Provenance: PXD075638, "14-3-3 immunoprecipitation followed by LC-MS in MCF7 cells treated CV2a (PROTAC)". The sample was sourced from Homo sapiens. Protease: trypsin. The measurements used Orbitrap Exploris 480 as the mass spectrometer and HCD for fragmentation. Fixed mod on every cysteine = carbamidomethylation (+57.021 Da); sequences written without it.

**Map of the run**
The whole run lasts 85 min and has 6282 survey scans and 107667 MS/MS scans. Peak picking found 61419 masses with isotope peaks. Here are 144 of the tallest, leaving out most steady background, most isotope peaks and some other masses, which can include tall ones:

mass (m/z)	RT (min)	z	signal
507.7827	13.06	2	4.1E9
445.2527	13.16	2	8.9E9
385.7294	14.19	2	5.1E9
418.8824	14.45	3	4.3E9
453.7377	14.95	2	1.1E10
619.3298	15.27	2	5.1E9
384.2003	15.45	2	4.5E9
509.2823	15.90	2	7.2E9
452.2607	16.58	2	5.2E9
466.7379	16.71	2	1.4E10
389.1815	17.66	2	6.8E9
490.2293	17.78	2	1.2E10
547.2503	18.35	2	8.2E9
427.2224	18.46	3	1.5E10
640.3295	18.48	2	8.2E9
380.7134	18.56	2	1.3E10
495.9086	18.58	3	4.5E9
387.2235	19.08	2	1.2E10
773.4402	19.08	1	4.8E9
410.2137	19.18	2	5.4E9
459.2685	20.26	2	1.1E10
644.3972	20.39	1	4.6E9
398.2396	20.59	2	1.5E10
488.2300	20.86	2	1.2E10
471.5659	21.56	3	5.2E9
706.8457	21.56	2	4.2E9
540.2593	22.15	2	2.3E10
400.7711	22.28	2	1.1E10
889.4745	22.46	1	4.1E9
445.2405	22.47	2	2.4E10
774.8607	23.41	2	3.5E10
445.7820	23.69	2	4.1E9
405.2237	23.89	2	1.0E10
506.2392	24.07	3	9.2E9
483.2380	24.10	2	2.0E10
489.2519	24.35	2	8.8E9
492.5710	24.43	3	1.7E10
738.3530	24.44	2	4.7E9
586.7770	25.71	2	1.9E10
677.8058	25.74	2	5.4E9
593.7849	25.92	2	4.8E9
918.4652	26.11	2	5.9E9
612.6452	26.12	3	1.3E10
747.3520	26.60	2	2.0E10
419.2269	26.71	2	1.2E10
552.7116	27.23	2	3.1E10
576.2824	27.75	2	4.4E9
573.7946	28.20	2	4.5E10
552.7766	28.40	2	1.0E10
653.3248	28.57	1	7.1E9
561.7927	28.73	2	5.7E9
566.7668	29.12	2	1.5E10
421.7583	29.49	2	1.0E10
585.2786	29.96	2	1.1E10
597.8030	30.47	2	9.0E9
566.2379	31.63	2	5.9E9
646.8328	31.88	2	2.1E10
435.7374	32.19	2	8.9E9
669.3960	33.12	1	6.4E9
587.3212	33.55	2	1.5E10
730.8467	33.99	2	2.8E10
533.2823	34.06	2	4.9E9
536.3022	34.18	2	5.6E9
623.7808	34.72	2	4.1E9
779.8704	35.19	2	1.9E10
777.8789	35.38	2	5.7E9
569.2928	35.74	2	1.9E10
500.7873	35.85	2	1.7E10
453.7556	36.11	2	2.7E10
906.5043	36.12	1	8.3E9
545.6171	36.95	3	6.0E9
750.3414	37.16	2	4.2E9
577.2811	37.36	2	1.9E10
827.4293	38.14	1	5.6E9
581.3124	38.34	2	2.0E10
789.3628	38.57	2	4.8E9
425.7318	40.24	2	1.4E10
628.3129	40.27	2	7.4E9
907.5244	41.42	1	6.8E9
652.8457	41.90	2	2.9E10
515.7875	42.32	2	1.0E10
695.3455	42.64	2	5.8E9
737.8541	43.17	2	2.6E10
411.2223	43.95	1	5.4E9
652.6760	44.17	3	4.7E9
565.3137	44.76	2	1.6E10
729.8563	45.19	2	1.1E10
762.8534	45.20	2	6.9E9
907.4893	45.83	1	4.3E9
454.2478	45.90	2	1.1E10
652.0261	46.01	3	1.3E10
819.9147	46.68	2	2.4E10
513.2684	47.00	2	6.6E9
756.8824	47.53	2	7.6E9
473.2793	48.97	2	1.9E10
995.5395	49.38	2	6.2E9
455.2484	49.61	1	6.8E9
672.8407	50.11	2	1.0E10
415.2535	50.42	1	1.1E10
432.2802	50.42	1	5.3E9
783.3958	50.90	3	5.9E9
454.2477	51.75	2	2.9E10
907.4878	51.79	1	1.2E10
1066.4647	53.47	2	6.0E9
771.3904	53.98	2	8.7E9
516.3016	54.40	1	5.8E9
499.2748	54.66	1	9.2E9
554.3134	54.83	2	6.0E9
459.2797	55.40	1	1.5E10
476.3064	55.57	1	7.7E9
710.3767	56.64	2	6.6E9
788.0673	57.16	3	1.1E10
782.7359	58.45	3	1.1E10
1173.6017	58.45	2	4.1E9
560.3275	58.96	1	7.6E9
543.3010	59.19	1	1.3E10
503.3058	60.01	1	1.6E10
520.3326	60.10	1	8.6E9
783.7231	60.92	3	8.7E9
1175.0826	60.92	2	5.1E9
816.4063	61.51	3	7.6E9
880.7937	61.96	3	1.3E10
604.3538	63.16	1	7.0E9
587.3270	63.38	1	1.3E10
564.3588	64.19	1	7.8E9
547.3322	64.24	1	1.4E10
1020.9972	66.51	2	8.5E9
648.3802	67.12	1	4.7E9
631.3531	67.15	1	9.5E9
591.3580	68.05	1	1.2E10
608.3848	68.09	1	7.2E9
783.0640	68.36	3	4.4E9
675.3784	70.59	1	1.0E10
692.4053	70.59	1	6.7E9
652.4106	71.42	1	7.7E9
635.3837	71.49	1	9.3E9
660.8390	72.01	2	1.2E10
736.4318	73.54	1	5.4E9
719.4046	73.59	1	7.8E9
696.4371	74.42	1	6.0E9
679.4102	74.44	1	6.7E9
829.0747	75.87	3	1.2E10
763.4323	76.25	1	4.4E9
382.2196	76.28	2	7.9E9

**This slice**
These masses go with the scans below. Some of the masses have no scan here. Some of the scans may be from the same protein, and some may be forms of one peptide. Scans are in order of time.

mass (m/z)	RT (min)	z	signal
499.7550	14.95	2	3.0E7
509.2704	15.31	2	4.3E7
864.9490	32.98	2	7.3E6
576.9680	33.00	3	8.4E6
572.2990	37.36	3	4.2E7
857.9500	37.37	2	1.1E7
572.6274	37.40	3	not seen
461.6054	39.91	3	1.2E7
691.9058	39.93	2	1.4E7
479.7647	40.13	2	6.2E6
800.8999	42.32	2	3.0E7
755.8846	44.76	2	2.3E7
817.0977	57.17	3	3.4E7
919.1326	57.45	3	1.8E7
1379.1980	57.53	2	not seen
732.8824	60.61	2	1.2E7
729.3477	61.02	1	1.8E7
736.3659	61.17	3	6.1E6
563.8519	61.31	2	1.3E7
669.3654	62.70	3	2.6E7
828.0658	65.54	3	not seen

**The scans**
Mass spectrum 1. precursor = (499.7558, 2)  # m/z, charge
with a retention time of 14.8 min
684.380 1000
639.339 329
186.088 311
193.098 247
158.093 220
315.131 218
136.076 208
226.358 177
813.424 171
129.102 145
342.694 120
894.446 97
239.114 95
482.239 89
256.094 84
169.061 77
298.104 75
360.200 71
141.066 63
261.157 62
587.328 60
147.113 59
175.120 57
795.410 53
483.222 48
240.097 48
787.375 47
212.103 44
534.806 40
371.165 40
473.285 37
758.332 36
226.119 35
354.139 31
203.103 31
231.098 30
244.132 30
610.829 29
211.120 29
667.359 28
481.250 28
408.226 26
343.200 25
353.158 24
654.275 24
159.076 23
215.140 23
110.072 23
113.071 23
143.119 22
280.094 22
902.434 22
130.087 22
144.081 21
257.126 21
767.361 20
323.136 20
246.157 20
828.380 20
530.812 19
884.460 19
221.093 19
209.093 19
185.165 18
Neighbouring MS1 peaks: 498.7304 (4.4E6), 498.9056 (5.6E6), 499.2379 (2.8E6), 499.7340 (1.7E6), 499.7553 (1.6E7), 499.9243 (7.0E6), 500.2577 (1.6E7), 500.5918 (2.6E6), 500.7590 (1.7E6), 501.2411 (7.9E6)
Rank 1: NAEPNINAR, very high
Matched peaks:
684.380 1000 [y(6)]
639.339 329 [none]
186.088 311 [b(2)]
193.098 247 [none]
158.093 220 [a(2)]
315.131 218 [b(3)]
136.076 208 [none]
226.358 177 [none]
813.424 171 [y(7)]
129.102 145 [none]
342.694 120 [y(6)++]
894.446 97 [none]
239.114 95 [none]
482.239 89 [none]
256.094 84 [none]
169.061 77 [b(2)-NH3]
298.104 75 [b(3)-NH3]
360.200 71 [y(3)]
141.066 63 [none]
261.157 62 [none]
587.328 60 [y(5)]
147.113 59 [none]
175.120 57 [y(1)]
795.410 53 [y(7)-H2O]
483.222 48 [none]
240.097 48 [none]
787.375 47 [none]
212.103 44 [internal PN]
534.806 40 [none]
371.165 40 [none]
473.285 37 [y(4)]
758.332 36 [none]
226.119 35 [none]
354.139 31 [none]
203.103 31 [none]
231.098 30 [none]
244.132 30 [none]
610.829 29 [none]
211.120 29 [none]
667.359 28 [y(6)-NH3]
481.250 28 [none]
408.226 26 [none]
343.200 25 [none]
353.158 24 [none]
654.275 24 [none]
159.076 23 [none]
215.140 23 [none]
110.072 23 [none]
113.071 23 [none]
143.119 22 [none]
280.094 22 [none]
902.434 22 [none]
130.087 22 [none]
144.081 21 [none]
257.126 21 [none]
767.361 20 [none]
323.136 20 [none]
246.157 20 [y(2)]
828.380 20 [none]
530.812 19 [none]
884.460 19 [y(8)]
221.093 19 [none]
209.093 19 [none]
185.165 18 [none]

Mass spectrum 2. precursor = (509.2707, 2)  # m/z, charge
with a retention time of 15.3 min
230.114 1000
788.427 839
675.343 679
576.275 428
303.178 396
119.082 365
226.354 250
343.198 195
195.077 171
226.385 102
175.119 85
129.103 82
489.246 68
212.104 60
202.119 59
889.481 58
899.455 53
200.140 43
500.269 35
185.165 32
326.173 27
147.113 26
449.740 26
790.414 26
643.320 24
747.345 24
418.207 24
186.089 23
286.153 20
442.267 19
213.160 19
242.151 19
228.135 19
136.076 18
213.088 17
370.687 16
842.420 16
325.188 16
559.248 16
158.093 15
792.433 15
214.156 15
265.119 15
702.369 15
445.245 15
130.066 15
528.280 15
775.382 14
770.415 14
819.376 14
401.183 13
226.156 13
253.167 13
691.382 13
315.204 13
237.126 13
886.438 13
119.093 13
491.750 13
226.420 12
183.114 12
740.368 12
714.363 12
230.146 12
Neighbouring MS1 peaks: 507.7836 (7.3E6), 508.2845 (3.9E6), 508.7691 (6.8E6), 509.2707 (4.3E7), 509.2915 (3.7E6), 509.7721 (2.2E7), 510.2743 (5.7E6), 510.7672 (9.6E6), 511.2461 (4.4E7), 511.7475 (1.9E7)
Rank 1: TQIVSADQR, very high
Matched peaks:
230.114 1000 [b(2)]
788.427 839 [y(7)]
675.343 679 [y(6)]
576.275 428 [y(5)]
303.178 396 [y(2)]
119.082 365 [none]
226.354 250 [none]
343.198 195 [b(3)]
195.077 171 [none]
226.385 102 [none]
175.119 85 [y(1)]
129.103 82 [none]
489.246 68 [y(4)]
212.104 60 [b(2)-H2O]
202.119 59 [a(2)]
889.481 58 [none]
899.455 53 [y(8)-NH3]
200.140 43 [none]
500.269 35 [prec-H2O++]
185.165 32 [internal IV-CO]
326.173 27 [b(3)-NH3]
147.113 26 [none]
449.740 26 [y(8)-H2O++]
790.414 26 [none]
643.320 24 [none]
747.345 24 [none]
418.207 24 [y(3)]
186.089 23 [none]
286.153 20 [y(2)-NH3]
442.267 19 [b(4)]
213.160 19 [internal IV]
242.151 19 [internal QI]
228.135 19 [none]
136.076 18 [none]
213.088 17 [b(2)-NH3]
370.687 16 [none]
842.420 16 [none]
325.188 16 [b(3)-H2O]
559.248 16 [y(5)-NH3]
158.093 15 [y(1)-NH3]
792.433 15 [none]
214.156 15 [internal QI-CO]
265.119 15 [none]
702.369 15 [none]
445.245 15 [none]
130.066 15 [none]
528.280 15 [none]
775.382 14 [none]
770.415 14 [y(7)-H2O]
819.376 14 [none]
401.183 13 [y(3)-NH3]
226.156 13 [none]
253.167 13 [none]
691.382 13 [none]
315.204 13 [a(3)]
237.126 13 [none]
886.438 13 [none]
119.093 13 [none]
491.750 13 [none]
226.420 12 [none]
183.114 12 [none]
740.368 12 [none]
714.363 12 [none]
230.146 12 [none]

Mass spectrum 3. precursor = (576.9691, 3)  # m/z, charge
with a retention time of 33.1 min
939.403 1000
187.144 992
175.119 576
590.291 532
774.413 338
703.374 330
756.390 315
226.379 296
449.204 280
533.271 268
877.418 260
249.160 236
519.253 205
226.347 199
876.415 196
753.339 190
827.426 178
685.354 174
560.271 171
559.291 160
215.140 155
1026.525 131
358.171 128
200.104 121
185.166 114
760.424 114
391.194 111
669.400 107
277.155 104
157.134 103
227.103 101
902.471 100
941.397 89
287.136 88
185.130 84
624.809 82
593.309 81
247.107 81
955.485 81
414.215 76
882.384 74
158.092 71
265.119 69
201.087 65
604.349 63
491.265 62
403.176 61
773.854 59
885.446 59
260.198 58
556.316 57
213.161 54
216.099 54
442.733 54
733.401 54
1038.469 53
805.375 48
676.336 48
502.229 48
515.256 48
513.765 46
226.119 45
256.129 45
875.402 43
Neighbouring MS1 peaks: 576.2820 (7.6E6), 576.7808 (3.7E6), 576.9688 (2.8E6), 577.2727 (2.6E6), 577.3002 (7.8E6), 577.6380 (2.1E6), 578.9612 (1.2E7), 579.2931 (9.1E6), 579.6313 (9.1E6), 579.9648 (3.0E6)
Rank 1: KAQDLEAAQALAQSER, very high
Matched peaks:
939.403 1000 [none]
187.144 992 [none]
175.119 576 [y(1)]
590.291 532 [y(5)]
774.413 338 [y(7)]
703.374 330 [y(6)]
756.390 315 [b(7)]
226.379 296 [none]
449.204 280 [none]
533.271 268 [none]
877.418 260 [none]
249.160 236 [none]
519.253 205 [y(4)]
226.347 199 [none]
876.415 196 [none]
753.339 190 [none]
827.426 178 [b(8)]
685.354 174 [b(6)]
560.271 171 [none]
559.291 160 [none]
215.140 155 [none]
1026.525 131 [b(10)]
358.171 128 [none]
200.104 121 [none]
185.166 114 [none]
760.424 114 [none]
391.194 111 [y(3)]
669.400 107 [none]
277.155 104 [none]
157.134 103 [none]
227.103 101 [none]
902.471 100 [y(8)]
941.397 89 [none]
287.136 88 [y(2)-NH3]
185.130 84 [none]
624.809 82 [none]
593.309 81 [none]
247.107 81 [none]
955.485 81 [b(9)]
414.215 76 [b(8)++]
882.384 74 [none]
158.092 71 [y(1)-NH3]
265.119 69 [none]
201.087 65 [none]
604.349 63 [none]
491.265 62 [none]
403.176 61 [none]
773.854 59 [none]
885.446 59 [y(8)-NH3]
260.198 58 [none]
556.316 57 [none]
213.161 54 [none]
216.099 54 [none]
442.733 54 [y(8)-H2O++]
733.401 54 [none]
1038.469 53 [none]
805.375 48 [none]
676.336 48 [none]
502.229 48 [y(4)-NH3]
515.256 48 [none]
513.765 46 [b(10)++]
226.119 45 [none]
256.129 45 [none]
875.402 43 [none]

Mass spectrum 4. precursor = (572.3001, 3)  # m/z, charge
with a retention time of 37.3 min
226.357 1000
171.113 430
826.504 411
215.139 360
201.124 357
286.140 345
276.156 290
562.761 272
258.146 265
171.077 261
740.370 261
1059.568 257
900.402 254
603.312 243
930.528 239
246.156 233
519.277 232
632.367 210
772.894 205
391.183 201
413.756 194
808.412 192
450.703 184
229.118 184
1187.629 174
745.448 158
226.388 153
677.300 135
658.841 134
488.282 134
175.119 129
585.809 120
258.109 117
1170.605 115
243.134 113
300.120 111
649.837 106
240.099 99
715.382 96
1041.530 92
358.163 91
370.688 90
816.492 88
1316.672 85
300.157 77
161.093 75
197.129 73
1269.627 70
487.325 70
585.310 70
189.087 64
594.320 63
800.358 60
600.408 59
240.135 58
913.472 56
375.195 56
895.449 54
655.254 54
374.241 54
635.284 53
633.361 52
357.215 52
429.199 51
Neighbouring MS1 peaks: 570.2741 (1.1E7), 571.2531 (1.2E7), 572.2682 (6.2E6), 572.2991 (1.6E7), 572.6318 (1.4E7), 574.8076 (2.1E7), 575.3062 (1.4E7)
Rank 1: VADLEQENALLKDEK, very high
Matched peaks:
226.357 1000 [none]
171.113 430 [b(2)]
826.504 411 [none]
215.139 360 [none]
201.124 357 [none]
286.140 345 [b(3)]
276.156 290 [y(2)]
562.761 272 [none]
258.146 265 [a(3)]
171.077 261 [none]
740.370 261 [none]
1059.568 257 [y(9)]
900.402 254 [none]
603.312 243 [none]
930.528 239 [y(8)]
246.156 233 [none]
519.277 232 [y(4)]
632.367 210 [y(5)]
772.894 205 [y(13)++]
391.183 201 [y(3)]
413.756 194 [none]
808.412 192 [y(14)++]
450.703 184 [none]
229.118 184 [none]
1187.629 174 [y(10)]
745.448 158 [y(6)]
226.388 153 [none]
677.300 135 [none]
658.841 134 [y(11)++]
488.282 134 [none]
175.119 129 [none]
585.809 120 [y(10)-NH3++]
258.109 117 [none]
1170.605 115 [y(10)-NH3]
243.134 113 [none]
300.120 111 [none]
649.837 106 [y(11)-H2O++]
240.099 99 [none]
715.382 96 [y(12)++]
1041.530 92 [none]
358.163 91 [internal DLE]
370.688 90 [none]
816.492 88 [none]
1316.672 85 [y(11)]
300.157 77 [internal ADL]
161.093 75 [none]
197.129 73 [none]
1269.627 70 [none]
487.325 70 [none]
585.310 70 [y(10)-H2O++]
189.087 64 [none]
594.320 63 [y(10)++]
800.358 60 [none]
600.408 59 [none]
240.135 58 [none]
913.472 56 [none]
375.195 56 [none]
895.449 54 [none]
655.254 54 [none]
374.241 54 [none]
635.284 53 [none]
633.361 52 [none]
357.215 52 [internal LKD]
429.199 51 [internal ADLE]

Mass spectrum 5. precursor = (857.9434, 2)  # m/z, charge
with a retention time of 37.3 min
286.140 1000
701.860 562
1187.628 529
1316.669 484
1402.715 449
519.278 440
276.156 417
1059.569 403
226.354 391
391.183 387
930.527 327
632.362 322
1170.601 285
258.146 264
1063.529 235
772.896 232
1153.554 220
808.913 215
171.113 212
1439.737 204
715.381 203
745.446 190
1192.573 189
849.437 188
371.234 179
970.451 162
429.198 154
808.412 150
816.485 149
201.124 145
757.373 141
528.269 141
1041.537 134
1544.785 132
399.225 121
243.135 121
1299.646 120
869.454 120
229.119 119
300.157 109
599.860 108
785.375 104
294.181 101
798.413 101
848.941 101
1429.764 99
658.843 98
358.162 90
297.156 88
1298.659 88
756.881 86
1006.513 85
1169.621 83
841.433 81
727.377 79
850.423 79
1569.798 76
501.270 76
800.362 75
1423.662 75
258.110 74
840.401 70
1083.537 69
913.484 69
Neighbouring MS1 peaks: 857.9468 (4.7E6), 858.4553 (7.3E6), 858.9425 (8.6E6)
The same neutral mass as scan 4, at another charge and at about the same time. Shared peaks include that scan's y(8), y(9), y(10), y(11), y(11)++, y(12)++, y(13)++ and y(14)++.
Rank 1: VADLEQENALLKDEK, very high
Matched peaks:
286.140 1000 [b(3)]
701.860 562 [none]
1187.628 529 [y(10)]
1316.669 484 [y(11)]
1402.715 449 [none]
519.278 440 [y(4)]
276.156 417 [y(2)]
1059.569 403 [y(9)]
226.354 391 [none]
391.183 387 [y(3)]
930.527 327 [y(8)]
632.362 322 [y(5)]
1170.601 285 [y(10)-NH3]
258.146 264 [a(3)]
1063.529 235 [none]
772.896 232 [y(13)++]
1153.554 220 [none]
808.913 215 [y(14)++ isotope]
171.113 212 [b(2)]
1439.737 204 [b(13)]
715.381 203 [y(12)++]
745.446 190 [y(6)]
1192.573 189 [none]
849.437 188 [prec-NH3++]
371.234 179 [none]
970.451 162 [b(9)]
429.198 154 [internal ADLE]
808.412 150 [y(14)++]
816.485 149 [y(7)]
201.124 145 [internal DL-CO]
757.373 141 [a(7)]
528.269 141 [b(5)]
1041.537 134 [none]
1544.785 132 [y(13)]
399.225 121 [b(4)]
243.135 121 [internal LE]
1299.646 120 [y(11)-NH3]
869.454 120 [none]
229.119 119 [internal DL]
300.157 109 [internal ADL]
599.860 108 [none]
785.375 104 [b(7)]
294.181 101 [none]
798.413 101 [none]
848.941 101 [prec-H2O++]
1429.764 99 [y(12)]
658.843 98 [y(11)++]
358.162 90 [internal DLE]
297.156 88 [none]
1298.659 88 [y(11)-H2O]
756.881 86 [none]
1006.513 85 [none]
1169.621 83 [y(10)-H2O]
841.433 81 [none]
727.377 79 [none]
850.423 79 [none]
1569.798 76 [none]
501.270 76 [y(4)-H2O]
800.362 75 [none]
1423.662 75 [none]
258.110 74 [internal EQ]
840.401 70 [none]
1083.537 69 [b(10)]
913.484 69 [none]

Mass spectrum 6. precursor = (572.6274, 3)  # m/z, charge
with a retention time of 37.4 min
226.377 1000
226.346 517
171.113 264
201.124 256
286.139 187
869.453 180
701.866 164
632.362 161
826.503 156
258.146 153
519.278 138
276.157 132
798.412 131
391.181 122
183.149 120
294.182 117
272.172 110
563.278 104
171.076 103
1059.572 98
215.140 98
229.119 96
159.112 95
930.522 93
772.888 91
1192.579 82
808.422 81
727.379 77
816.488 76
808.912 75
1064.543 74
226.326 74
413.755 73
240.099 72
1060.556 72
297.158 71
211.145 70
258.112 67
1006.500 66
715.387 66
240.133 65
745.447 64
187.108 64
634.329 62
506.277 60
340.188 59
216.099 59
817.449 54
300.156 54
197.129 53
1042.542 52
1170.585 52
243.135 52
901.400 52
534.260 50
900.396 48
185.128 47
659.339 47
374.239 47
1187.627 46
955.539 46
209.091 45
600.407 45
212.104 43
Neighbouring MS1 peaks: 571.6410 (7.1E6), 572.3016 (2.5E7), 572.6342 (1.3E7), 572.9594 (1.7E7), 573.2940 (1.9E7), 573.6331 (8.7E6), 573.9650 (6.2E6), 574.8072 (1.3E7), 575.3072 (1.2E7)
Rank 1: VADLEQENALLKDEK selected as M+1, very low or VADLEQ(deam)ENALLKDEK, very low or VADLEQEN(deam)ALLKDEK, very low
Matched peaks (top candidate):
226.377 1000 [none]
226.346 517 [none]
171.113 264 [b(2)]
201.124 256 [none]
286.139 187 [b(3)]
869.453 180 [none]
701.866 164 [none]
632.362 161 [y(5)]
826.503 156 [none]
258.146 153 [a(3)]
519.278 138 [y(4)]
276.157 132 [y(2)]
798.412 131 [none]
391.181 122 [y(3)]
183.149 120 [none]
294.182 117 [none]
272.172 110 [none]
563.278 104 [none]
171.076 103 [none]
1059.572 98 [y(9)]
215.140 98 [none]
229.119 96 [none]
159.112 95 [none]
930.522 93 [y(8)]
772.888 91 [y(13)++]
1192.579 82 [none]
808.422 81 [y(14)++]
727.379 77 [none]
816.488 76 [y(7)]
808.912 75 [none]
1064.543 74 [none]
226.326 74 [none]
413.755 73 [none]
240.099 72 [none]
1060.556 72 [none]
297.158 71 [none]
211.145 70 [none]
258.112 67 [none]
1006.500 66 [none]
715.387 66 [y(12)++]
240.133 65 [none]
745.447 64 [y(6)]
187.108 64 [none]
634.329 62 [none]
506.277 60 [none]
340.188 59 [none]
216.099 59 [none]
817.449 54 [none]
300.156 54 [internal ADL]
197.129 53 [none]
1042.542 52 [y(9)-NH3]
1170.585 52 [y(10)-NH3]
243.135 52 [none]
901.400 52 [none]
534.260 50 [none]
900.396 48 [none]
185.128 47 [none]
659.339 47 [none]
374.239 47 [none]
1187.627 46 [y(10)]
955.539 46 [none]
209.091 45 [none]
600.407 45 [none]
212.104 43 [none]

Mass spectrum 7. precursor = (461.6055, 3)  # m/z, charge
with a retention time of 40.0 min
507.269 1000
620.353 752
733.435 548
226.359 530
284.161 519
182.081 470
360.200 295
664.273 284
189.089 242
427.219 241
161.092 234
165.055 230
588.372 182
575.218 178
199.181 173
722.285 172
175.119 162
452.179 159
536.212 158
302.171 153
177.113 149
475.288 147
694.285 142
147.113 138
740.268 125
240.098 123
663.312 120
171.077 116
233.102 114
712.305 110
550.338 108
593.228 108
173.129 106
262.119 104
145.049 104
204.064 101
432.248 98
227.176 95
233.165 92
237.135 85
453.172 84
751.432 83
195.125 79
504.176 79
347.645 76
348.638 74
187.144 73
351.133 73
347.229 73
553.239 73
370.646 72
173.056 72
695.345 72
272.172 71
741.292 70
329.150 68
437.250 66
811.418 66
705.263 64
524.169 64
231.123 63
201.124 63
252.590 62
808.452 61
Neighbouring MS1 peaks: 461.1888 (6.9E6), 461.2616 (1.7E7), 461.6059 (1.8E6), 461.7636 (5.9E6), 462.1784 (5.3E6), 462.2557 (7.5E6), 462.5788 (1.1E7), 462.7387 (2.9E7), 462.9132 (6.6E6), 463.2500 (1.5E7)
Rank 1: VHSLLTSTINGIK, high
Matched peaks:
507.269 1000 [none]
620.353 752 [none]
733.435 548 [none]
226.359 530 [none]
284.161 519 [none]
182.081 470 [none]
360.200 295 [none]
664.273 284 [none]
189.089 242 [none]
427.219 241 [none]
161.092 234 [none]
165.055 230 [none]
588.372 182 [none]
575.218 178 [none]
199.181 173 [none]
722.285 172 [none]
175.119 162 [none]
452.179 159 [none]
536.212 158 [none]
302.171 153 [none]
177.113 149 [none]
475.288 147 [none]
694.285 142 [none]
147.113 138 [y(1)]
740.268 125 [none]
240.098 123 [none]
663.312 120 [none]
171.077 116 [none]
233.102 114 [none]
712.305 110 [none]
550.338 108 [b(5)]
593.228 108 [none]
173.129 106 [none]
262.119 104 [none]
145.049 104 [none]
204.064 101 [none]
432.248 98 [none]
227.176 95 [none]
233.165 92 [none]
237.135 85 [b(2)]
453.172 84 [none]
751.432 83 [none]
195.125 79 [none]
504.176 79 [none]
347.645 76 [none]
348.638 74 [none]
187.144 73 [none]
351.133 73 [none]
347.229 73 [none]
553.239 73 [none]
370.646 72 [none]
173.056 72 [none]
695.345 72 [none]
272.172 71 [none]
741.292 70 [none]
329.150 68 [none]
437.250 66 [b(4)]
811.418 66 [none]
705.263 64 [none]
524.169 64 [none]
231.123 63 [none]
201.124 63 [none]
252.590 62 [none]
808.452 61 [none]
Another precursor seems to contribute: STLLFGQR/2 at m/z 461.26, with y(1) 175.12, b(2) 189.09, b(3) 302.17, y(3) 360.20, y(4) 507.27, y(5) 620.35, y(6) 733.44

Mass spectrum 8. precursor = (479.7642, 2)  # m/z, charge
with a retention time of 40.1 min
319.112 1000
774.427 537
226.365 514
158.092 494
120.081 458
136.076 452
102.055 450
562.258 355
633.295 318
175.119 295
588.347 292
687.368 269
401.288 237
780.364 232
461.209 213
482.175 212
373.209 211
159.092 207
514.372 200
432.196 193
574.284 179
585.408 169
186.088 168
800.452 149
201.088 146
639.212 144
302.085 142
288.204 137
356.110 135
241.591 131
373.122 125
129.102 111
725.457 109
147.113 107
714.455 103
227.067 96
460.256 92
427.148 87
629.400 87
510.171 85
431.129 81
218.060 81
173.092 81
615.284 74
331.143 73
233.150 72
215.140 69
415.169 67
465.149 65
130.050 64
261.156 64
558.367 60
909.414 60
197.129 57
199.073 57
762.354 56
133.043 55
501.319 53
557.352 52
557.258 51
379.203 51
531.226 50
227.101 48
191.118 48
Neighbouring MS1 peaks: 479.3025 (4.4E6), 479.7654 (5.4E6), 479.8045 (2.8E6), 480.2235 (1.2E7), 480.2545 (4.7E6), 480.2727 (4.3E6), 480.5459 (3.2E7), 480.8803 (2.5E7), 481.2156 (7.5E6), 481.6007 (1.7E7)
Rank 1: EDEALLIR, very high
Matched peaks:
319.112 1000 [none]
774.427 537 [none]
226.365 514 [none]
158.092 494 [y(1)-NH3]
120.081 458 [none]
136.076 452 [none]
102.055 450 [a(1)]
562.258 355 [none]
633.295 318 [none]
175.119 295 [y(1)]
588.347 292 [none]
687.368 269 [none]
401.288 237 [y(3)]
780.364 232 [none]
461.209 213 [none]
482.175 212 [none]
373.209 211 [none]
159.092 207 [none]
514.372 200 [y(4)]
432.196 193 [none]
574.284 179 [none]
585.408 169 [y(5)]
186.088 168 [none]
800.452 149 [none]
201.088 146 [none]
639.212 144 [none]
302.085 142 [none]
288.204 137 [y(2)]
356.110 135 [b(3)-H2O]
241.591 131 [none]
373.122 125 [none]
129.102 111 [none]
725.457 109 [none]
147.113 107 [none]
714.455 103 [y(6)]
227.067 96 [b(2)-H2O]
460.256 92 [none]
427.148 87 [b(4)-H2O]
629.400 87 [none]
510.171 85 [none]
431.129 81 [none]
218.060 81 [none]
173.092 81 [none]
615.284 74 [none]
331.143 73 [none]
233.150 72 [none]
215.140 69 [none]
415.169 67 [none]
465.149 65 [none]
130.050 64 [none]
261.156 64 [none]
558.367 60 [none]
909.414 60 [none]
197.129 57 [none]
199.073 57 [none]
762.354 56 [none]
133.043 55 [none]
501.319 53 [none]
557.352 52 [none]
557.258 51 [none]
379.203 51 [none]
531.226 50 [none]
227.101 48 [none]
191.118 48 [none]

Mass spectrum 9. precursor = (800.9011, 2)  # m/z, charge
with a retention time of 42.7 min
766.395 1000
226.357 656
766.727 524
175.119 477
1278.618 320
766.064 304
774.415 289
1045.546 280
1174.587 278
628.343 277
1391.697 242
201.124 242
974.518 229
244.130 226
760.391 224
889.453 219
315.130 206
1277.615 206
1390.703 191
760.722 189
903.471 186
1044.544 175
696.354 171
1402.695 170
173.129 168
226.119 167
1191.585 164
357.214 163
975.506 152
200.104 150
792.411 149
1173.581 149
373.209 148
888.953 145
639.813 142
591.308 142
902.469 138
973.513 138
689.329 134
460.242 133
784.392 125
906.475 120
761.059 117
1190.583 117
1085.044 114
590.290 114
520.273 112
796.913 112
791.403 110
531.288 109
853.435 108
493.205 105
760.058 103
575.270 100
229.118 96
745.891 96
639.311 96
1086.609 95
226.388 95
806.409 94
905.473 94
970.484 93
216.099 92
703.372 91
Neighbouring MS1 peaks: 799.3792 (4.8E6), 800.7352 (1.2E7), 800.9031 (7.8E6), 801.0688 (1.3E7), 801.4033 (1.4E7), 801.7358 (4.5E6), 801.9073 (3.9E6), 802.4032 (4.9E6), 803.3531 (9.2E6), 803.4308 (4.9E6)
Against scan 3, the neutral mass is about 128.10 Da lighter. Shared peaks include scan 3's y(1), y(5), y(6), y(7) and y(8).
Rank 1: AQDLEAAQALAQSER, very high
Matched peaks:
766.395 1000 [none]
226.357 656 [none]
766.727 524 [none]
175.119 477 [y(1)]
1278.618 320 [none]
766.064 304 [none]
774.415 289 [y(7)]
1045.546 280 [none]
1174.587 278 [none]
628.343 277 [none]
1391.697 242 [none]
201.124 242 [none]
974.518 229 [none]
244.130 226 [none]
760.391 224 [none]
889.453 219 [none]
315.130 206 [b(3)]
1277.615 206 [none]
1390.703 191 [none]
760.722 189 [none]
903.471 186 [none]
1044.544 175 [y(10)]
696.354 171 [none]
1402.695 170 [none]
173.129 168 [none]
226.119 167 [none]
1191.585 164 [none]
357.214 163 [none]
975.506 152 [none]
200.104 150 [b(2)]
792.411 149 [none]
1173.581 149 [y(11)]
373.209 148 [none]
888.953 145 [none]
639.813 142 [none]
591.308 142 [none]
902.469 138 [y(8)]
973.513 138 [y(9)]
689.329 134 [none]
460.242 133 [none]
784.392 125 [none]
906.475 120 [none]
761.059 117 [none]
1190.583 117 [none]
1085.044 114 [none]
590.290 114 [y(5)]
520.273 112 [none]
796.913 112 [none]
791.403 110 [none]
531.288 109 [none]
853.435 108 [none]
493.205 105 [none]
760.058 103 [none]
575.270 100 [none]
229.118 96 [none]
745.891 96 [none]
639.311 96 [none]
1086.609 95 [none]
226.388 95 [none]
806.409 94 [none]
905.473 94 [none]
970.484 93 [none]
216.099 92 [none]
703.372 91 [y(6)]

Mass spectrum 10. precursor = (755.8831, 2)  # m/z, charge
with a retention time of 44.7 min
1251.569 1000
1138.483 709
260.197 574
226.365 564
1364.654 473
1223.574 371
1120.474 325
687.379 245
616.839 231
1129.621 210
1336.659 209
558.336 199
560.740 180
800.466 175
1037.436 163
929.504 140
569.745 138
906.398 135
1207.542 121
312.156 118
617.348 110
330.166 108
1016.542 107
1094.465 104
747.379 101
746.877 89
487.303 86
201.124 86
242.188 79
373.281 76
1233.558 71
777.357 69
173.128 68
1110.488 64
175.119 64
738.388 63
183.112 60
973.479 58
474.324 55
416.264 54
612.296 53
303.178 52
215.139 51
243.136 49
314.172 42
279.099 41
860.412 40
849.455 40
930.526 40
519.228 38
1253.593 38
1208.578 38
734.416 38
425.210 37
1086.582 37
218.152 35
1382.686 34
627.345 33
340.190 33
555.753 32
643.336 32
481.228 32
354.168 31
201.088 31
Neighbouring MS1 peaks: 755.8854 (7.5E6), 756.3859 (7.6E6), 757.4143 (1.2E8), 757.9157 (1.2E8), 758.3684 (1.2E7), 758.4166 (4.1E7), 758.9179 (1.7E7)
Rank 1: YDNLRDEMTIIK, very high
Matched peaks:
1251.569 1000 [b(10)]
1138.483 709 [b(9)]
260.197 574 [y(2)]
226.365 564 [none]
1364.654 473 [b(11)]
1223.574 371 [a(10)]
1120.474 325 [b(9)-H2O]
687.379 245 [none]
616.839 231 [y(10)++]
1129.621 210 [none]
1336.659 209 [a(11)]
558.336 199 [none]
560.740 180 [b(9)-H2O++]
800.466 175 [none]
1037.436 163 [b(8)]
929.504 140 [none]
569.745 138 [b(9)++]
906.398 135 [b(7)]
1207.542 121 [none]
312.156 118 [none]
617.348 110 [none]
330.166 108 [none]
1016.542 107 [none]
1094.465 104 [none]
747.379 101 [prec-H2O++ isotope]
746.877 89 [prec-H2O++]
487.303 86 [none]
201.124 86 [none]
242.188 79 [y(2)-H2O]
373.281 76 [y(3)]
1233.558 71 [b(10)-H2O]
777.357 69 [b(6)]
173.128 68 [none]
1110.488 64 [a(9)]
175.119 64 [none]
738.388 63 [none]
183.112 60 [none]
973.479 58 [none]
474.324 55 [y(4)]
416.264 54 [none]
612.296 53 [none]
303.178 52 [none]
215.139 51 [internal TI]
243.136 49 [none]
314.172 42 [none]
279.099 41 [b(2)]
860.412 40 [none]
849.455 40 [none]
930.526 40 [none]
519.228 38 [b(8)++]
1253.593 38 [none]
1208.578 38 [none]
734.416 38 [y(6)]
425.210 37 [none]
1086.582 37 [none]
218.152 35 [none]
1382.686 34 [none]
627.345 33 [none]
340.190 33 [none]
555.753 32 [none]
643.336 32 [none]
481.228 32 [none]
354.168 31 [none]
201.088 31 [none]

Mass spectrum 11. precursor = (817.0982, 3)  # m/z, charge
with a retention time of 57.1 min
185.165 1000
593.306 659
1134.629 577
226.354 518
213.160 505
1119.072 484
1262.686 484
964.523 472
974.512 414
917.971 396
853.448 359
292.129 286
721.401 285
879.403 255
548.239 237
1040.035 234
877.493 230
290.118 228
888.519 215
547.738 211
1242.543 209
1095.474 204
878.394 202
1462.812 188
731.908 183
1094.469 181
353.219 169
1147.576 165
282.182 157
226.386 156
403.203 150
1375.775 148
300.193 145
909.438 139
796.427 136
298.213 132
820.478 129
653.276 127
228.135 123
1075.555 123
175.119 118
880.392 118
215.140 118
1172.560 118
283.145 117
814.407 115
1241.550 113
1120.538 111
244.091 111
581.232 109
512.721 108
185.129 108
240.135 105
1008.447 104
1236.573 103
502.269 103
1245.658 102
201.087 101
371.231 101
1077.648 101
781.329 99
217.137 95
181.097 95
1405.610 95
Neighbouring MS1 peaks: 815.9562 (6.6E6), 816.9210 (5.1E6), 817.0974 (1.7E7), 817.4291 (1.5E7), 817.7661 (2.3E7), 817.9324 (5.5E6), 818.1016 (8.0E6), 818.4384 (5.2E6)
Rank 1: IVSAMLENESIQGLSGVKPTGYR, very high
Matched peaks:
185.165 1000 [a(2)]
593.306 659 [y(5)]
1134.629 577 [y(11)]
226.354 518 [none]
213.160 505 [b(2)]
1119.072 484 [y(21)++]
1262.686 484 [y(12)]
964.523 472 [y(9)]
974.512 414 [y(18)++]
917.971 396 [y(17)++]
853.448 359 [y(16)++]
292.129 286 [none]
721.401 285 [y(6)]
879.403 255 [none]
548.239 237 [none]
1040.035 234 [y(19)++]
877.493 230 [y(8)]
290.118 228 [internal SAM]
888.519 215 [none]
547.738 211 [none]
1242.543 209 [none]
1095.474 204 [none]
878.394 202 [none]
1462.812 188 [y(14)]
731.908 183 [y(14)++]
1094.469 181 [none]
353.219 169 [b(4)-H2O]
1147.576 165 [none]
282.182 157 [b(3)-H2O]
226.386 156 [none]
403.203 150 [internal SAML]
1375.775 148 [y(13)]
300.193 145 [b(3)]
909.438 139 [none]
796.427 136 [y(15)++]
298.213 132 [none]
820.478 129 [y(7)]
653.276 127 [none]
228.135 123 [none]
1075.555 123 [y(20)++]
175.119 118 [y(1)]
880.392 118 [none]
215.140 118 [none]
1172.560 118 [none]
283.145 117 [none]
814.407 115 [none]
1241.550 113 [none]
1120.538 111 [none]
244.091 111 [internal EN]
581.232 109 [none]
512.721 108 [none]
185.129 108 [none]
240.135 105 [none]
1008.447 104 [none]
1236.573 103 [none]
502.269 103 [b(5)]
1245.658 102 [y(12)-NH3]
201.087 101 [none]
371.231 101 [b(4)]
1077.648 101 [none]
781.329 99 [none]
217.137 95 [none]
181.097 95 [none]
1405.610 95 [none]

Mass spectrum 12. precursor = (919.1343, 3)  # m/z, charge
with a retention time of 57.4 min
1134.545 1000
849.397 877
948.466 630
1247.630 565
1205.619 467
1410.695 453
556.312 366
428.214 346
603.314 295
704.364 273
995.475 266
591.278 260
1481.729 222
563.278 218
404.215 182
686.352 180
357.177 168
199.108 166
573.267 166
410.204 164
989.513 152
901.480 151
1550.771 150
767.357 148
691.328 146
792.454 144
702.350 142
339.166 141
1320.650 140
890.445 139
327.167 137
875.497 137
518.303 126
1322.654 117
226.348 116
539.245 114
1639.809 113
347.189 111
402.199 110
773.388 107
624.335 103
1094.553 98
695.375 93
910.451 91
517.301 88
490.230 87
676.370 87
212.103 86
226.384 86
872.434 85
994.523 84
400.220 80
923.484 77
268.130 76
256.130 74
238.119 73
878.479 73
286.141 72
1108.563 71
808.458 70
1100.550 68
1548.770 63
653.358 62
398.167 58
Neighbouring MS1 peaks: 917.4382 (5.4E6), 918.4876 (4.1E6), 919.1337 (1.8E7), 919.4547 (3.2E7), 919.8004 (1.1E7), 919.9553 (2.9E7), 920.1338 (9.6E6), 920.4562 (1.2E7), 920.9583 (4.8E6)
Rank 1: KVQAEPPQTDIDLDPNADLAYNSLK, very high
Matched peaks:
1134.545 1000 [none]
849.397 877 [none]
948.466 630 [none]
1247.630 565 [none]
1205.619 467 [y(11)]
1410.695 453 [none]
556.312 366 [b(5)]
428.214 346 [none]
603.314 295 [y(11)++]
704.364 273 [none]
995.475 266 [none]
591.278 260 [none]
1481.729 222 [none]
563.278 218 [none]
404.215 182 [none]
686.352 180 [none]
357.177 168 [none]
199.108 166 [none]
573.267 166 [none]
410.204 164 [none]
989.513 152 [none]
901.480 151 [none]
1550.771 150 [b(14)]
767.357 148 [none]
691.328 146 [none]
792.454 144 [none]
702.350 142 [none]
339.166 141 [none]
1320.650 140 [y(12)]
890.445 139 [none]
327.167 137 [internal PQT]
875.497 137 [none]
518.303 126 [none]
1322.654 117 [b(12)]
226.348 116 [none]
539.245 114 [internal PPQTD]
1639.809 113 [none]
347.189 111 [none]
402.199 110 [none]
773.388 107 [none]
624.335 103 [y(5)]
1094.553 98 [b(10)]
695.375 93 [y(6)]
910.451 91 [none]
517.301 88 [none]
490.230 87 [none]
676.370 87 [none]
212.103 86 [none]
226.384 86 [none]
872.434 85 [b(16)-H2O++]
994.523 84 [y(9)]
400.220 80 [none]
923.484 77 [y(8)]
268.130 76 [none]
256.130 74 [none]
238.119 73 [none]
878.479 73 [b(8)]
286.141 72 [none]
1108.563 71 [y(10)]
808.458 70 [y(7)]
1100.550 68 [y(20)++]
1548.770 63 [y(14)]
653.358 62 [b(6)]
398.167 58 [internal DPNA]
Another precursor seems to contribute: TPSAAYLWVGTGASEAEK/2 at m/z 919.45, with b(2) 199.11, b(3) 286.14, b(4) 357.18, b(5) 428.21, b(6) 591.28, y(7) 691.33, b(7) 704.36, y(9) 849.40, b(8) 890.45, y(10) 948.47, b(9) 989.51, y(11) 1134.55, y(12) 1247.63, y(13) 1410.70, y(14) 1481.73, y(16) 1639.81

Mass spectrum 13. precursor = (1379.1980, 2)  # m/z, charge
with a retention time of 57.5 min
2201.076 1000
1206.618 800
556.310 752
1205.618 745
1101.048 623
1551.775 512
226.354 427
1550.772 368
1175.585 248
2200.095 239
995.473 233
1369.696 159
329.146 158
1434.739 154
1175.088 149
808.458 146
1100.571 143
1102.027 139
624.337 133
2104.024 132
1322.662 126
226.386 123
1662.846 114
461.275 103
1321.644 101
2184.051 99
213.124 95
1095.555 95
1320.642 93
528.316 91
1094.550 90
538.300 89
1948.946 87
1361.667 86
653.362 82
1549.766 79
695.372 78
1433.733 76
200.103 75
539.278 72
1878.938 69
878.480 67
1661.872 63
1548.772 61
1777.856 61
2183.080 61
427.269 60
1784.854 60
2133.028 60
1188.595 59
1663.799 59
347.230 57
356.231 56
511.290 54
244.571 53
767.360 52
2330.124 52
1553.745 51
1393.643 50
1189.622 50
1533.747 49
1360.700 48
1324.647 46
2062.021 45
Rank 1: KVQAEPPQTDIDLDPN(deam)ADLAYNSLK selected as M+1, high
Matched peaks:
2201.076 1000 [y(20)]
1206.618 800 [y(11)]
556.310 752 [b(5)]
1205.618 745 [none]
1101.048 623 [y(20)++]
1551.775 512 [b(14) isotope]
226.354 427 [none]
1550.772 368 [b(14)]
1175.585 248 [none]
2200.095 239 [none]
995.473 233 [y(18)-NH3++]
1369.696 159 [prec-H2O++]
329.146 158 [internal QAE]
1434.739 154 [y(13)]
1175.088 149 [none]
808.458 146 [y(7)]
1100.571 143 [none]
1102.027 139 [none]
624.337 133 [y(5)]
2104.024 132 [y(19)]
1322.662 126 [b(12)]
226.386 123 [none]
1662.846 114 [y(15)]
461.275 103 [y(4)]
1321.644 101 [y(12)]
2184.051 99 [y(20)-NH3]
213.124 95 [none]
1095.555 95 [b(10) isotope]
1320.642 93 [none]
528.316 91 [a(5)]
1094.550 90 [b(10)]
538.300 89 [b(5)-H2O]
1948.946 87 [b(18)]
1361.667 86 [none]
653.362 82 [b(6)]
1549.766 79 [y(14)]
695.372 78 [y(6)]
1433.733 76 [none]
200.103 75 [internal QA]
539.278 72 [b(5)-NH3]
1878.938 69 [y(17)]
878.480 67 [b(8)]
1661.872 63 [none]
1548.772 61 [none]
1777.856 61 [y(16)]
2183.080 61 [y(20)-H2O]
427.269 60 [b(4)]
1784.854 60 [none]
2133.028 60 [b(20)]
1188.595 59 [y(11)-H2O]
1663.799 59 [none]
347.230 57 [y(3)]
356.231 56 [b(3)]
511.290 54 [none]
244.571 53 [none]
767.360 52 [none]
2330.124 52 [y(21)]
1553.745 51 [none]
1393.643 50 [none]
1189.622 50 [b(11)-H2O]
1533.747 49 [b(14)-NH3]
1360.700 48 [none]
1324.647 46 [none]
2062.021 45 [b(19)]

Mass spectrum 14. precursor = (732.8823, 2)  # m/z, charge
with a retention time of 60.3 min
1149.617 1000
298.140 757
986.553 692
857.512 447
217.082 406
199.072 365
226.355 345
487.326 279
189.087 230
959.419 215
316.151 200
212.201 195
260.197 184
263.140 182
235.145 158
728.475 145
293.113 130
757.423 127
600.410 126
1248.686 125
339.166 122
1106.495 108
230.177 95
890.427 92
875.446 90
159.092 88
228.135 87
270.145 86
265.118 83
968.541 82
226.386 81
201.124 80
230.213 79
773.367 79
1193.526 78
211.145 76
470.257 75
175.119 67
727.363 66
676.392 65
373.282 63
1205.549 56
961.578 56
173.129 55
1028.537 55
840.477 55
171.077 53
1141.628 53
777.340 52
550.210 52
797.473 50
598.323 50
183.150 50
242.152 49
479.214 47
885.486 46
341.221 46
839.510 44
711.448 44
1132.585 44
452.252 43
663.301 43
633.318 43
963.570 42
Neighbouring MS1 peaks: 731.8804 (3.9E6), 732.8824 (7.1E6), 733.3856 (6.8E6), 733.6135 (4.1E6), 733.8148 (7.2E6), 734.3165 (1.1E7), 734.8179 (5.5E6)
Rank 1: DTVYEEQINILK, very high
Matched peaks:
1149.617 1000 [y(9)]
298.140 757 [b(3)-H2O]
986.553 692 [y(8)]
857.512 447 [y(7)]
217.082 406 [b(2)]
199.072 365 [b(2)-H2O]
226.355 345 [none]
487.326 279 [y(4)]
189.087 230 [a(2)]
959.419 215 [none]
316.151 200 [b(3)]
212.201 195 [none]
260.197 184 [y(2)]
263.140 182 [internal VY]
235.145 158 [internal VY-CO]
728.475 145 [y(6)]
293.113 130 [internal YE]
757.423 127 [none]
600.410 126 [y(5)]
1248.686 125 [y(10)]
339.166 122 [none]
1106.495 108 [none]
230.177 95 [none]
890.427 92 [none]
875.446 90 [none]
159.092 88 [none]
228.135 87 [internal IN]
270.145 86 [none]
265.118 83 [internal YE-CO]
968.541 82 [y(8)-H2O]
226.386 81 [none]
201.124 80 [internal TV]
230.213 79 [none]
773.367 79 [none]
1193.526 78 [none]
211.145 76 [none]
470.257 75 [none]
175.119 67 [none]
727.363 66 [none]
676.392 65 [none]
373.282 63 [y(3)]
1205.549 56 [none]
961.578 56 [none]
173.129 55 [internal TV-CO]
1028.537 55 [none]
840.477 55 [y(7)-NH3]
171.077 53 [none]
1141.628 53 [none]
777.340 52 [none]
550.210 52 [none]
797.473 50 [none]
598.323 50 [none]
183.150 50 [none]
242.152 49 [internal QI]
479.214 47 [b(4)]
885.486 46 [none]
341.221 46 [internal INI]
839.510 44 [none]
711.448 44 [y(6)-NH3]
1132.585 44 [y(9)-NH3]
452.252 43 [none]
663.301 43 [none]
633.318 43 [none]
963.570 42 [none]

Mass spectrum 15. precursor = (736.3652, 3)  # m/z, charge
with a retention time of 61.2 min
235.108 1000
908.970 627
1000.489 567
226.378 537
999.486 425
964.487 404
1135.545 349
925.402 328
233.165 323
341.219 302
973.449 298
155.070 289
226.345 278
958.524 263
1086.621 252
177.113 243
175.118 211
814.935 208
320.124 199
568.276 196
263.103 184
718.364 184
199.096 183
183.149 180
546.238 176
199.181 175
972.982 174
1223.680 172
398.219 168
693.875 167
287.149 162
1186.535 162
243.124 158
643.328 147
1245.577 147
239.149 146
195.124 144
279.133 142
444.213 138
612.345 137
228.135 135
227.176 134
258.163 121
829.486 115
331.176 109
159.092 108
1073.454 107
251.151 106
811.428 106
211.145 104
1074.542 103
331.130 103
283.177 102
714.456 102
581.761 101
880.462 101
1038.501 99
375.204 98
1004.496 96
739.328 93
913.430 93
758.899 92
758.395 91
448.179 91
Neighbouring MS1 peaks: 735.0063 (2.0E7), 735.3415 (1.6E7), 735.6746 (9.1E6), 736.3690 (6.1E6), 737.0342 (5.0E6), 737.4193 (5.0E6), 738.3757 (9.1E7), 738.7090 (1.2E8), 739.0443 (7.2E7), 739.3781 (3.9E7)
Rank 1: DFQGMLEYHKEDEALLIR, very high
Matched peaks:
235.108 1000 [a(2)]
908.970 627 [y(15)++]
1000.489 567 [none]
226.378 537 [none]
999.486 425 [none]
964.487 404 [y(16)-NH3++]
1135.545 349 [none]
925.402 328 [none]
233.165 323 [none]
341.219 302 [none]
973.449 298 [none]
155.070 289 [none]
226.345 278 [none]
958.524 263 [y(8)]
1086.621 252 [y(9)]
177.113 243 [none]
175.118 211 [y(1)]
814.935 208 [y(13)++]
320.124 199 [none]
568.276 196 [none]
263.103 184 [b(2)]
718.364 184 [none]
199.096 183 [none]
183.149 180 [none]
546.238 176 [none]
199.181 175 [none]
972.982 174 [y(16)++]
1223.680 172 [y(10)]
398.219 168 [none]
693.875 167 [y(11)++]
287.149 162 [none]
1186.535 162 [none]
243.124 158 [none]
643.328 147 [none]
1245.577 147 [none]
239.149 146 [none]
195.124 144 [none]
279.133 142 [none]
444.213 138 [none]
612.345 137 [y(10)++]
228.135 135 [none]
227.176 134 [none]
258.163 121 [none]
829.486 115 [y(7)]
331.176 109 [none]
159.092 108 [none]
1073.454 107 [none]
251.151 106 [none]
811.428 106 [none]
211.145 104 [none]
1074.542 103 [none]
331.130 103 [none]
283.177 102 [none]
714.456 102 [y(6)]
581.761 101 [none]
880.462 101 [y(14)++]
1038.501 99 [none]
375.204 98 [none]
1004.496 96 [none]
739.328 93 [none]
913.430 93 [none]
758.899 92 [y(12)++ isotope]
758.395 91 [y(12)++]
448.179 91 [b(4)]

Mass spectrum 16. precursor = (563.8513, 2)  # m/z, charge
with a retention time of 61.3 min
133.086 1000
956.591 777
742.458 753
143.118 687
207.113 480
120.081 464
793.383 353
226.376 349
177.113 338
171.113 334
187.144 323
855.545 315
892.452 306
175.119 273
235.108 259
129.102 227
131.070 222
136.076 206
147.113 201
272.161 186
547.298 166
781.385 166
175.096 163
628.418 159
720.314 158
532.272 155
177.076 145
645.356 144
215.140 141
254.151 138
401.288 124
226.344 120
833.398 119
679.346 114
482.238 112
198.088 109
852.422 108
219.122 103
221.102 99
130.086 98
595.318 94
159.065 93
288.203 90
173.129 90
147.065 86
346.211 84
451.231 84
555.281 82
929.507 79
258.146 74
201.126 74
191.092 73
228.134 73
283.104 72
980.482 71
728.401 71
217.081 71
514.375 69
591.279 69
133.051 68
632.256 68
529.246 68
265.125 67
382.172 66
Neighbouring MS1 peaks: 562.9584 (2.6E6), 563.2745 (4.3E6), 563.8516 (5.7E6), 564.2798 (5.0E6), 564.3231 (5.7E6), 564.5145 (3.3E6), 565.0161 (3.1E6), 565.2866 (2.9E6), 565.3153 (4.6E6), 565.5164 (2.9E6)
Rank 1: AVTLNNLLLR, very high
Matched peaks:
133.086 1000 [none]
956.591 777 [y(8)]
742.458 753 [y(6)]
143.118 687 [a(2)]
207.113 480 [none]
120.081 464 [none]
793.383 353 [none]
226.376 349 [none]
177.113 338 [none]
171.113 334 [b(2)]
187.144 323 [none]
855.545 315 [y(7)]
892.452 306 [none]
175.119 273 [y(1)]
235.108 259 [none]
129.102 227 [none]
131.070 222 [none]
136.076 206 [none]
147.113 201 [none]
272.161 186 [b(3)]
547.298 166 [none]
781.385 166 [none]
175.096 163 [none]
628.418 159 [y(5)]
720.314 158 [none]
532.272 155 [none]
177.076 145 [none]
645.356 144 [none]
215.140 141 [none]
254.151 138 [b(3)-H2O]
401.288 124 [y(3)]
226.344 120 [none]
833.398 119 [none]
679.346 114 [none]
482.238 112 [none]
198.088 109 [none]
852.422 108 [none]
219.122 103 [none]
221.102 99 [none]
130.086 98 [none]
595.318 94 [b(6)-H2O]
159.065 93 [none]
288.203 90 [y(2)]
173.129 90 [none]
147.065 86 [none]
346.211 84 [none]
451.231 84 [none]
555.281 82 [none]
929.507 79 [none]
258.146 74 [none]
201.126 74 [none]
191.092 73 [none]
228.134 73 [none]
283.104 72 [none]
980.482 71 [none]
728.401 71 [none]
217.081 71 [none]
514.375 69 [y(4)]
591.279 69 [none]
133.051 68 [none]
632.256 68 [none]
529.246 68 [none]
265.125 67 [none]
382.172 66 [none]

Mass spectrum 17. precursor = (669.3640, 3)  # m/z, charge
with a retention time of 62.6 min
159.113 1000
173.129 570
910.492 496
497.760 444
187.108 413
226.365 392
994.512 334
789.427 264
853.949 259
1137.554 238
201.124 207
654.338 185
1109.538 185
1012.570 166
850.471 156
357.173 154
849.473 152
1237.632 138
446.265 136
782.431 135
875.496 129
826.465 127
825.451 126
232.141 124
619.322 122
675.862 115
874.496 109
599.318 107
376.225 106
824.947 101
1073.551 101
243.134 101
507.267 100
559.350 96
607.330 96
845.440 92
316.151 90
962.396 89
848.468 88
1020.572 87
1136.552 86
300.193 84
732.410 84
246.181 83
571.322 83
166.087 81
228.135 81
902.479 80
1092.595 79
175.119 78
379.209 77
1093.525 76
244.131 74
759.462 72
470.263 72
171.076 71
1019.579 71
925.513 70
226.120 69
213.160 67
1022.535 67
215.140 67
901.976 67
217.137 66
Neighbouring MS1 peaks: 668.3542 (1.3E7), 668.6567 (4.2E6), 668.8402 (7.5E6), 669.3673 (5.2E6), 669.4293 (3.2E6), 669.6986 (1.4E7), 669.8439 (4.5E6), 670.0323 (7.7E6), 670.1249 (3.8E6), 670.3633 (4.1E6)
Rank 1: SVLENLIKDPDKFQFGR, very high
Matched peaks:
159.113 1000 [a(2)]
173.129 570 [none]
910.492 496 [y(15)++]
497.760 444 [y(8)++]
187.108 413 [b(2)]
226.365 392 [none]
994.512 334 [y(8)]
789.427 264 [y(13)++]
853.949 259 [y(14)++]
1137.554 238 [none]
201.124 207 [none]
654.338 185 [y(5)]
1109.538 185 [y(9)]
1012.570 166 [b(9)]
850.471 156 [none]
357.173 154 [none]
849.473 152 [none]
1237.632 138 [y(10)]
446.265 136 [none]
782.431 135 [y(6)]
875.496 129 [none]
826.465 127 [none]
825.451 126 [none]
232.141 124 [y(2)]
619.322 122 [y(10)++]
675.862 115 [y(11)++]
874.496 109 [none]
599.318 107 [none]
376.225 106 [none]
824.947 101 [none]
1073.551 101 [none]
243.134 101 [internal LE]
507.267 100 [y(4)]
559.350 96 [none]
607.330 96 [y(15)+++]
845.440 92 [y(14)-NH3++]
316.151 90 [none]
962.396 89 [none]
848.468 88 [none]
1020.572 87 [none]
1136.552 86 [none]
300.193 84 [b(3)]
732.410 84 [y(12)++]
246.181 83 [none]
571.322 83 [none]
166.087 81 [none]
228.135 81 [internal NL]
902.479 80 [y(15)-NH3++ isotope]
1092.595 79 [b(10)-NH3]
175.119 78 [y(1)]
379.209 77 [y(3)]
1093.525 76 [none]
244.131 74 [internal KD]
759.462 72 [none]
470.263 72 [internal LENL]
171.076 71 [none]
1019.579 71 [none]
925.513 70 [none]
226.120 69 [none]
213.160 67 [internal VL]
1022.535 67 [none]
215.140 67 [internal LE-CO]
901.976 67 [y(15)-NH3++]
217.137 66 [none]
Another precursor seems to contribute: SLDM(ox)DSIIAEVK/2 at m/z 668.84, with b(2) 201.12, y(2) 246.18, b(3) 316.15, y(4) 446.27, y(5) 559.35, y(7) 759.46, y(8) 874.50, y(10) 1136.55

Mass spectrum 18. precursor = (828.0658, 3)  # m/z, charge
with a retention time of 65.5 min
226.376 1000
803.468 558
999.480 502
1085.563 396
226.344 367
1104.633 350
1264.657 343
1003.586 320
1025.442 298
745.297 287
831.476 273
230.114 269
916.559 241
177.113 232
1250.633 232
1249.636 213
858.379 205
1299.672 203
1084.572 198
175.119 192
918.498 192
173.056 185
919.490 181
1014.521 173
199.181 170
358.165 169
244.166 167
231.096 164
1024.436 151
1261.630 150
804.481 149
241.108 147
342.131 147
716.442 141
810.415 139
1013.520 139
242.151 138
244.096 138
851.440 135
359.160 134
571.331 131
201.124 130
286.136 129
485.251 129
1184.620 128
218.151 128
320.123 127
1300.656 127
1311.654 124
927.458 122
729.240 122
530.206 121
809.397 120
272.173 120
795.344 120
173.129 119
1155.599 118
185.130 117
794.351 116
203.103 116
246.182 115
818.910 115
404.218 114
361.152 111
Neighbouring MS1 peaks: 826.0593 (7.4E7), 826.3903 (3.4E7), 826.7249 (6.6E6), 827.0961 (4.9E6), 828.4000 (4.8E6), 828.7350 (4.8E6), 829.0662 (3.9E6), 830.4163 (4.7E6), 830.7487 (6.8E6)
Rank 1: TQEDAEAICSLCTSLSTQQIVK, very high
Matched peaks:
226.376 1000 [none]
803.468 558 [y(7)]
999.480 502 [none]
1085.563 396 [none]
226.344 367 [none]
1104.633 350 [y(10)]
1264.657 343 [y(11)]
1003.586 320 [y(9)]
1025.442 298 [none]
745.297 287 [b(7)]
831.476 273 [none]
230.114 269 [b(2)]
916.559 241 [y(8)]
177.113 232 [none]
1250.633 232 [none]
1249.636 213 [none]
858.379 205 [b(8)]
1299.672 203 [none]
1084.572 198 [none]
175.119 192 [none]
918.498 192 [none]
173.056 185 [none]
919.490 181 [none]
1014.521 173 [none]
199.181 170 [none]
358.165 169 [none]
244.166 167 [y(4)++]
231.096 164 [none]
1024.436 151 [none]
1261.630 150 [none]
804.481 149 [none]
241.108 147 [none]
342.131 147 [b(3)-NH3]
716.442 141 [y(6)]
810.415 139 [none]
1013.520 139 [none]
242.151 138 [none]
244.096 138 [none]
851.440 135 [none]
359.160 134 [b(3)]
571.331 131 [none]
201.124 130 [none]
286.136 129 [none]
485.251 129 [none]
1184.620 128 [none]
218.151 128 [none]
320.123 127 [none]
1300.656 127 [none]
1311.654 124 [none]
927.458 122 [none]
729.240 122 [none]
530.206 121 [none]
809.397 120 [none]
272.173 120 [none]
795.344 120 [none]
173.129 119 [none]
1155.599 118 [none]
185.130 117 [none]
794.351 116 [none]
203.103 116 [none]
246.182 115 [y(2)]
818.910 115 [none]
404.218 114 [none]
361.152 111 [none]

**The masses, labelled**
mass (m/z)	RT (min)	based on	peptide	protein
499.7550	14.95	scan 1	NAEPNINAR	MYO5B
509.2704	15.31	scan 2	TQIVSADQR	MYO5B
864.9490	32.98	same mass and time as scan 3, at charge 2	KAQDLEAAQALAQSER	MYO5B
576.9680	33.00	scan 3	KAQDLEAAQALAQSER	MYO5B
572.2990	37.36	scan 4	VADLEQENALLKDEK	MYO5B
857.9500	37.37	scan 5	VADLEQENALLKDEK	MYO5B
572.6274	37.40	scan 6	VADLEQENALLKDEK selected as M+1 (only a guess)	MYO5B, if the peptide is right
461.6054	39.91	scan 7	VHSLLTSTINGIK	MYO5B
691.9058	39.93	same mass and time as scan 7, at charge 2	VHSLLTSTINGIK	MYO5B
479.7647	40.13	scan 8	EDEALLIR	MYO5B
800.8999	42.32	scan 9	AQDLEAAQALAQSER	MYO5B
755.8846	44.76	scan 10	YDNLRDEMTIIK	MYO5B
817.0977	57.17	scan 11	IVSAMLENESIQGLSGVKPTGYR	MYO5B
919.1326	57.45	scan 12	KVQAEPPQTDIDLDPNADLAYNSLK	MYO5B
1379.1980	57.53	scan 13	KVQAEPPQTDIDLDPN(deam)ADLAYNSLK selected as M+1	MYO5B
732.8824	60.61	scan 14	DTVYEEQINILK	MYO5B
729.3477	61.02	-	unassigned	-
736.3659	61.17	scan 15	DFQGMLEYHKEDEALLIR	MYO5B
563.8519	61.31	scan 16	AVTLNNLLLR	MYO5B
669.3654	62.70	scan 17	SVLENLIKDPDKFQFGR	MYO5B
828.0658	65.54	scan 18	TQEDAEAICSLCTSLSTQQIVK	MYO5B

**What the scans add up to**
- Scans 1, 2, 3, 4, 5, 7, 8, 9, 10, 11, 12, 13, 14, 15, 16, 17 and 18: 15 peptides of Unconventional myosin-Vb (MYO5B, Q9ULV0). These scans cover residues 570-581, 727-743, 1017-1031, 1081-1092, 1177-1201, 1266-1274, 1280-1288, 1433-1448, 1465-1482, 1521-1533, 1617-1639, 1691-1700 and 1753-1774 of its 1848 residues. Scan 6 may belong here too.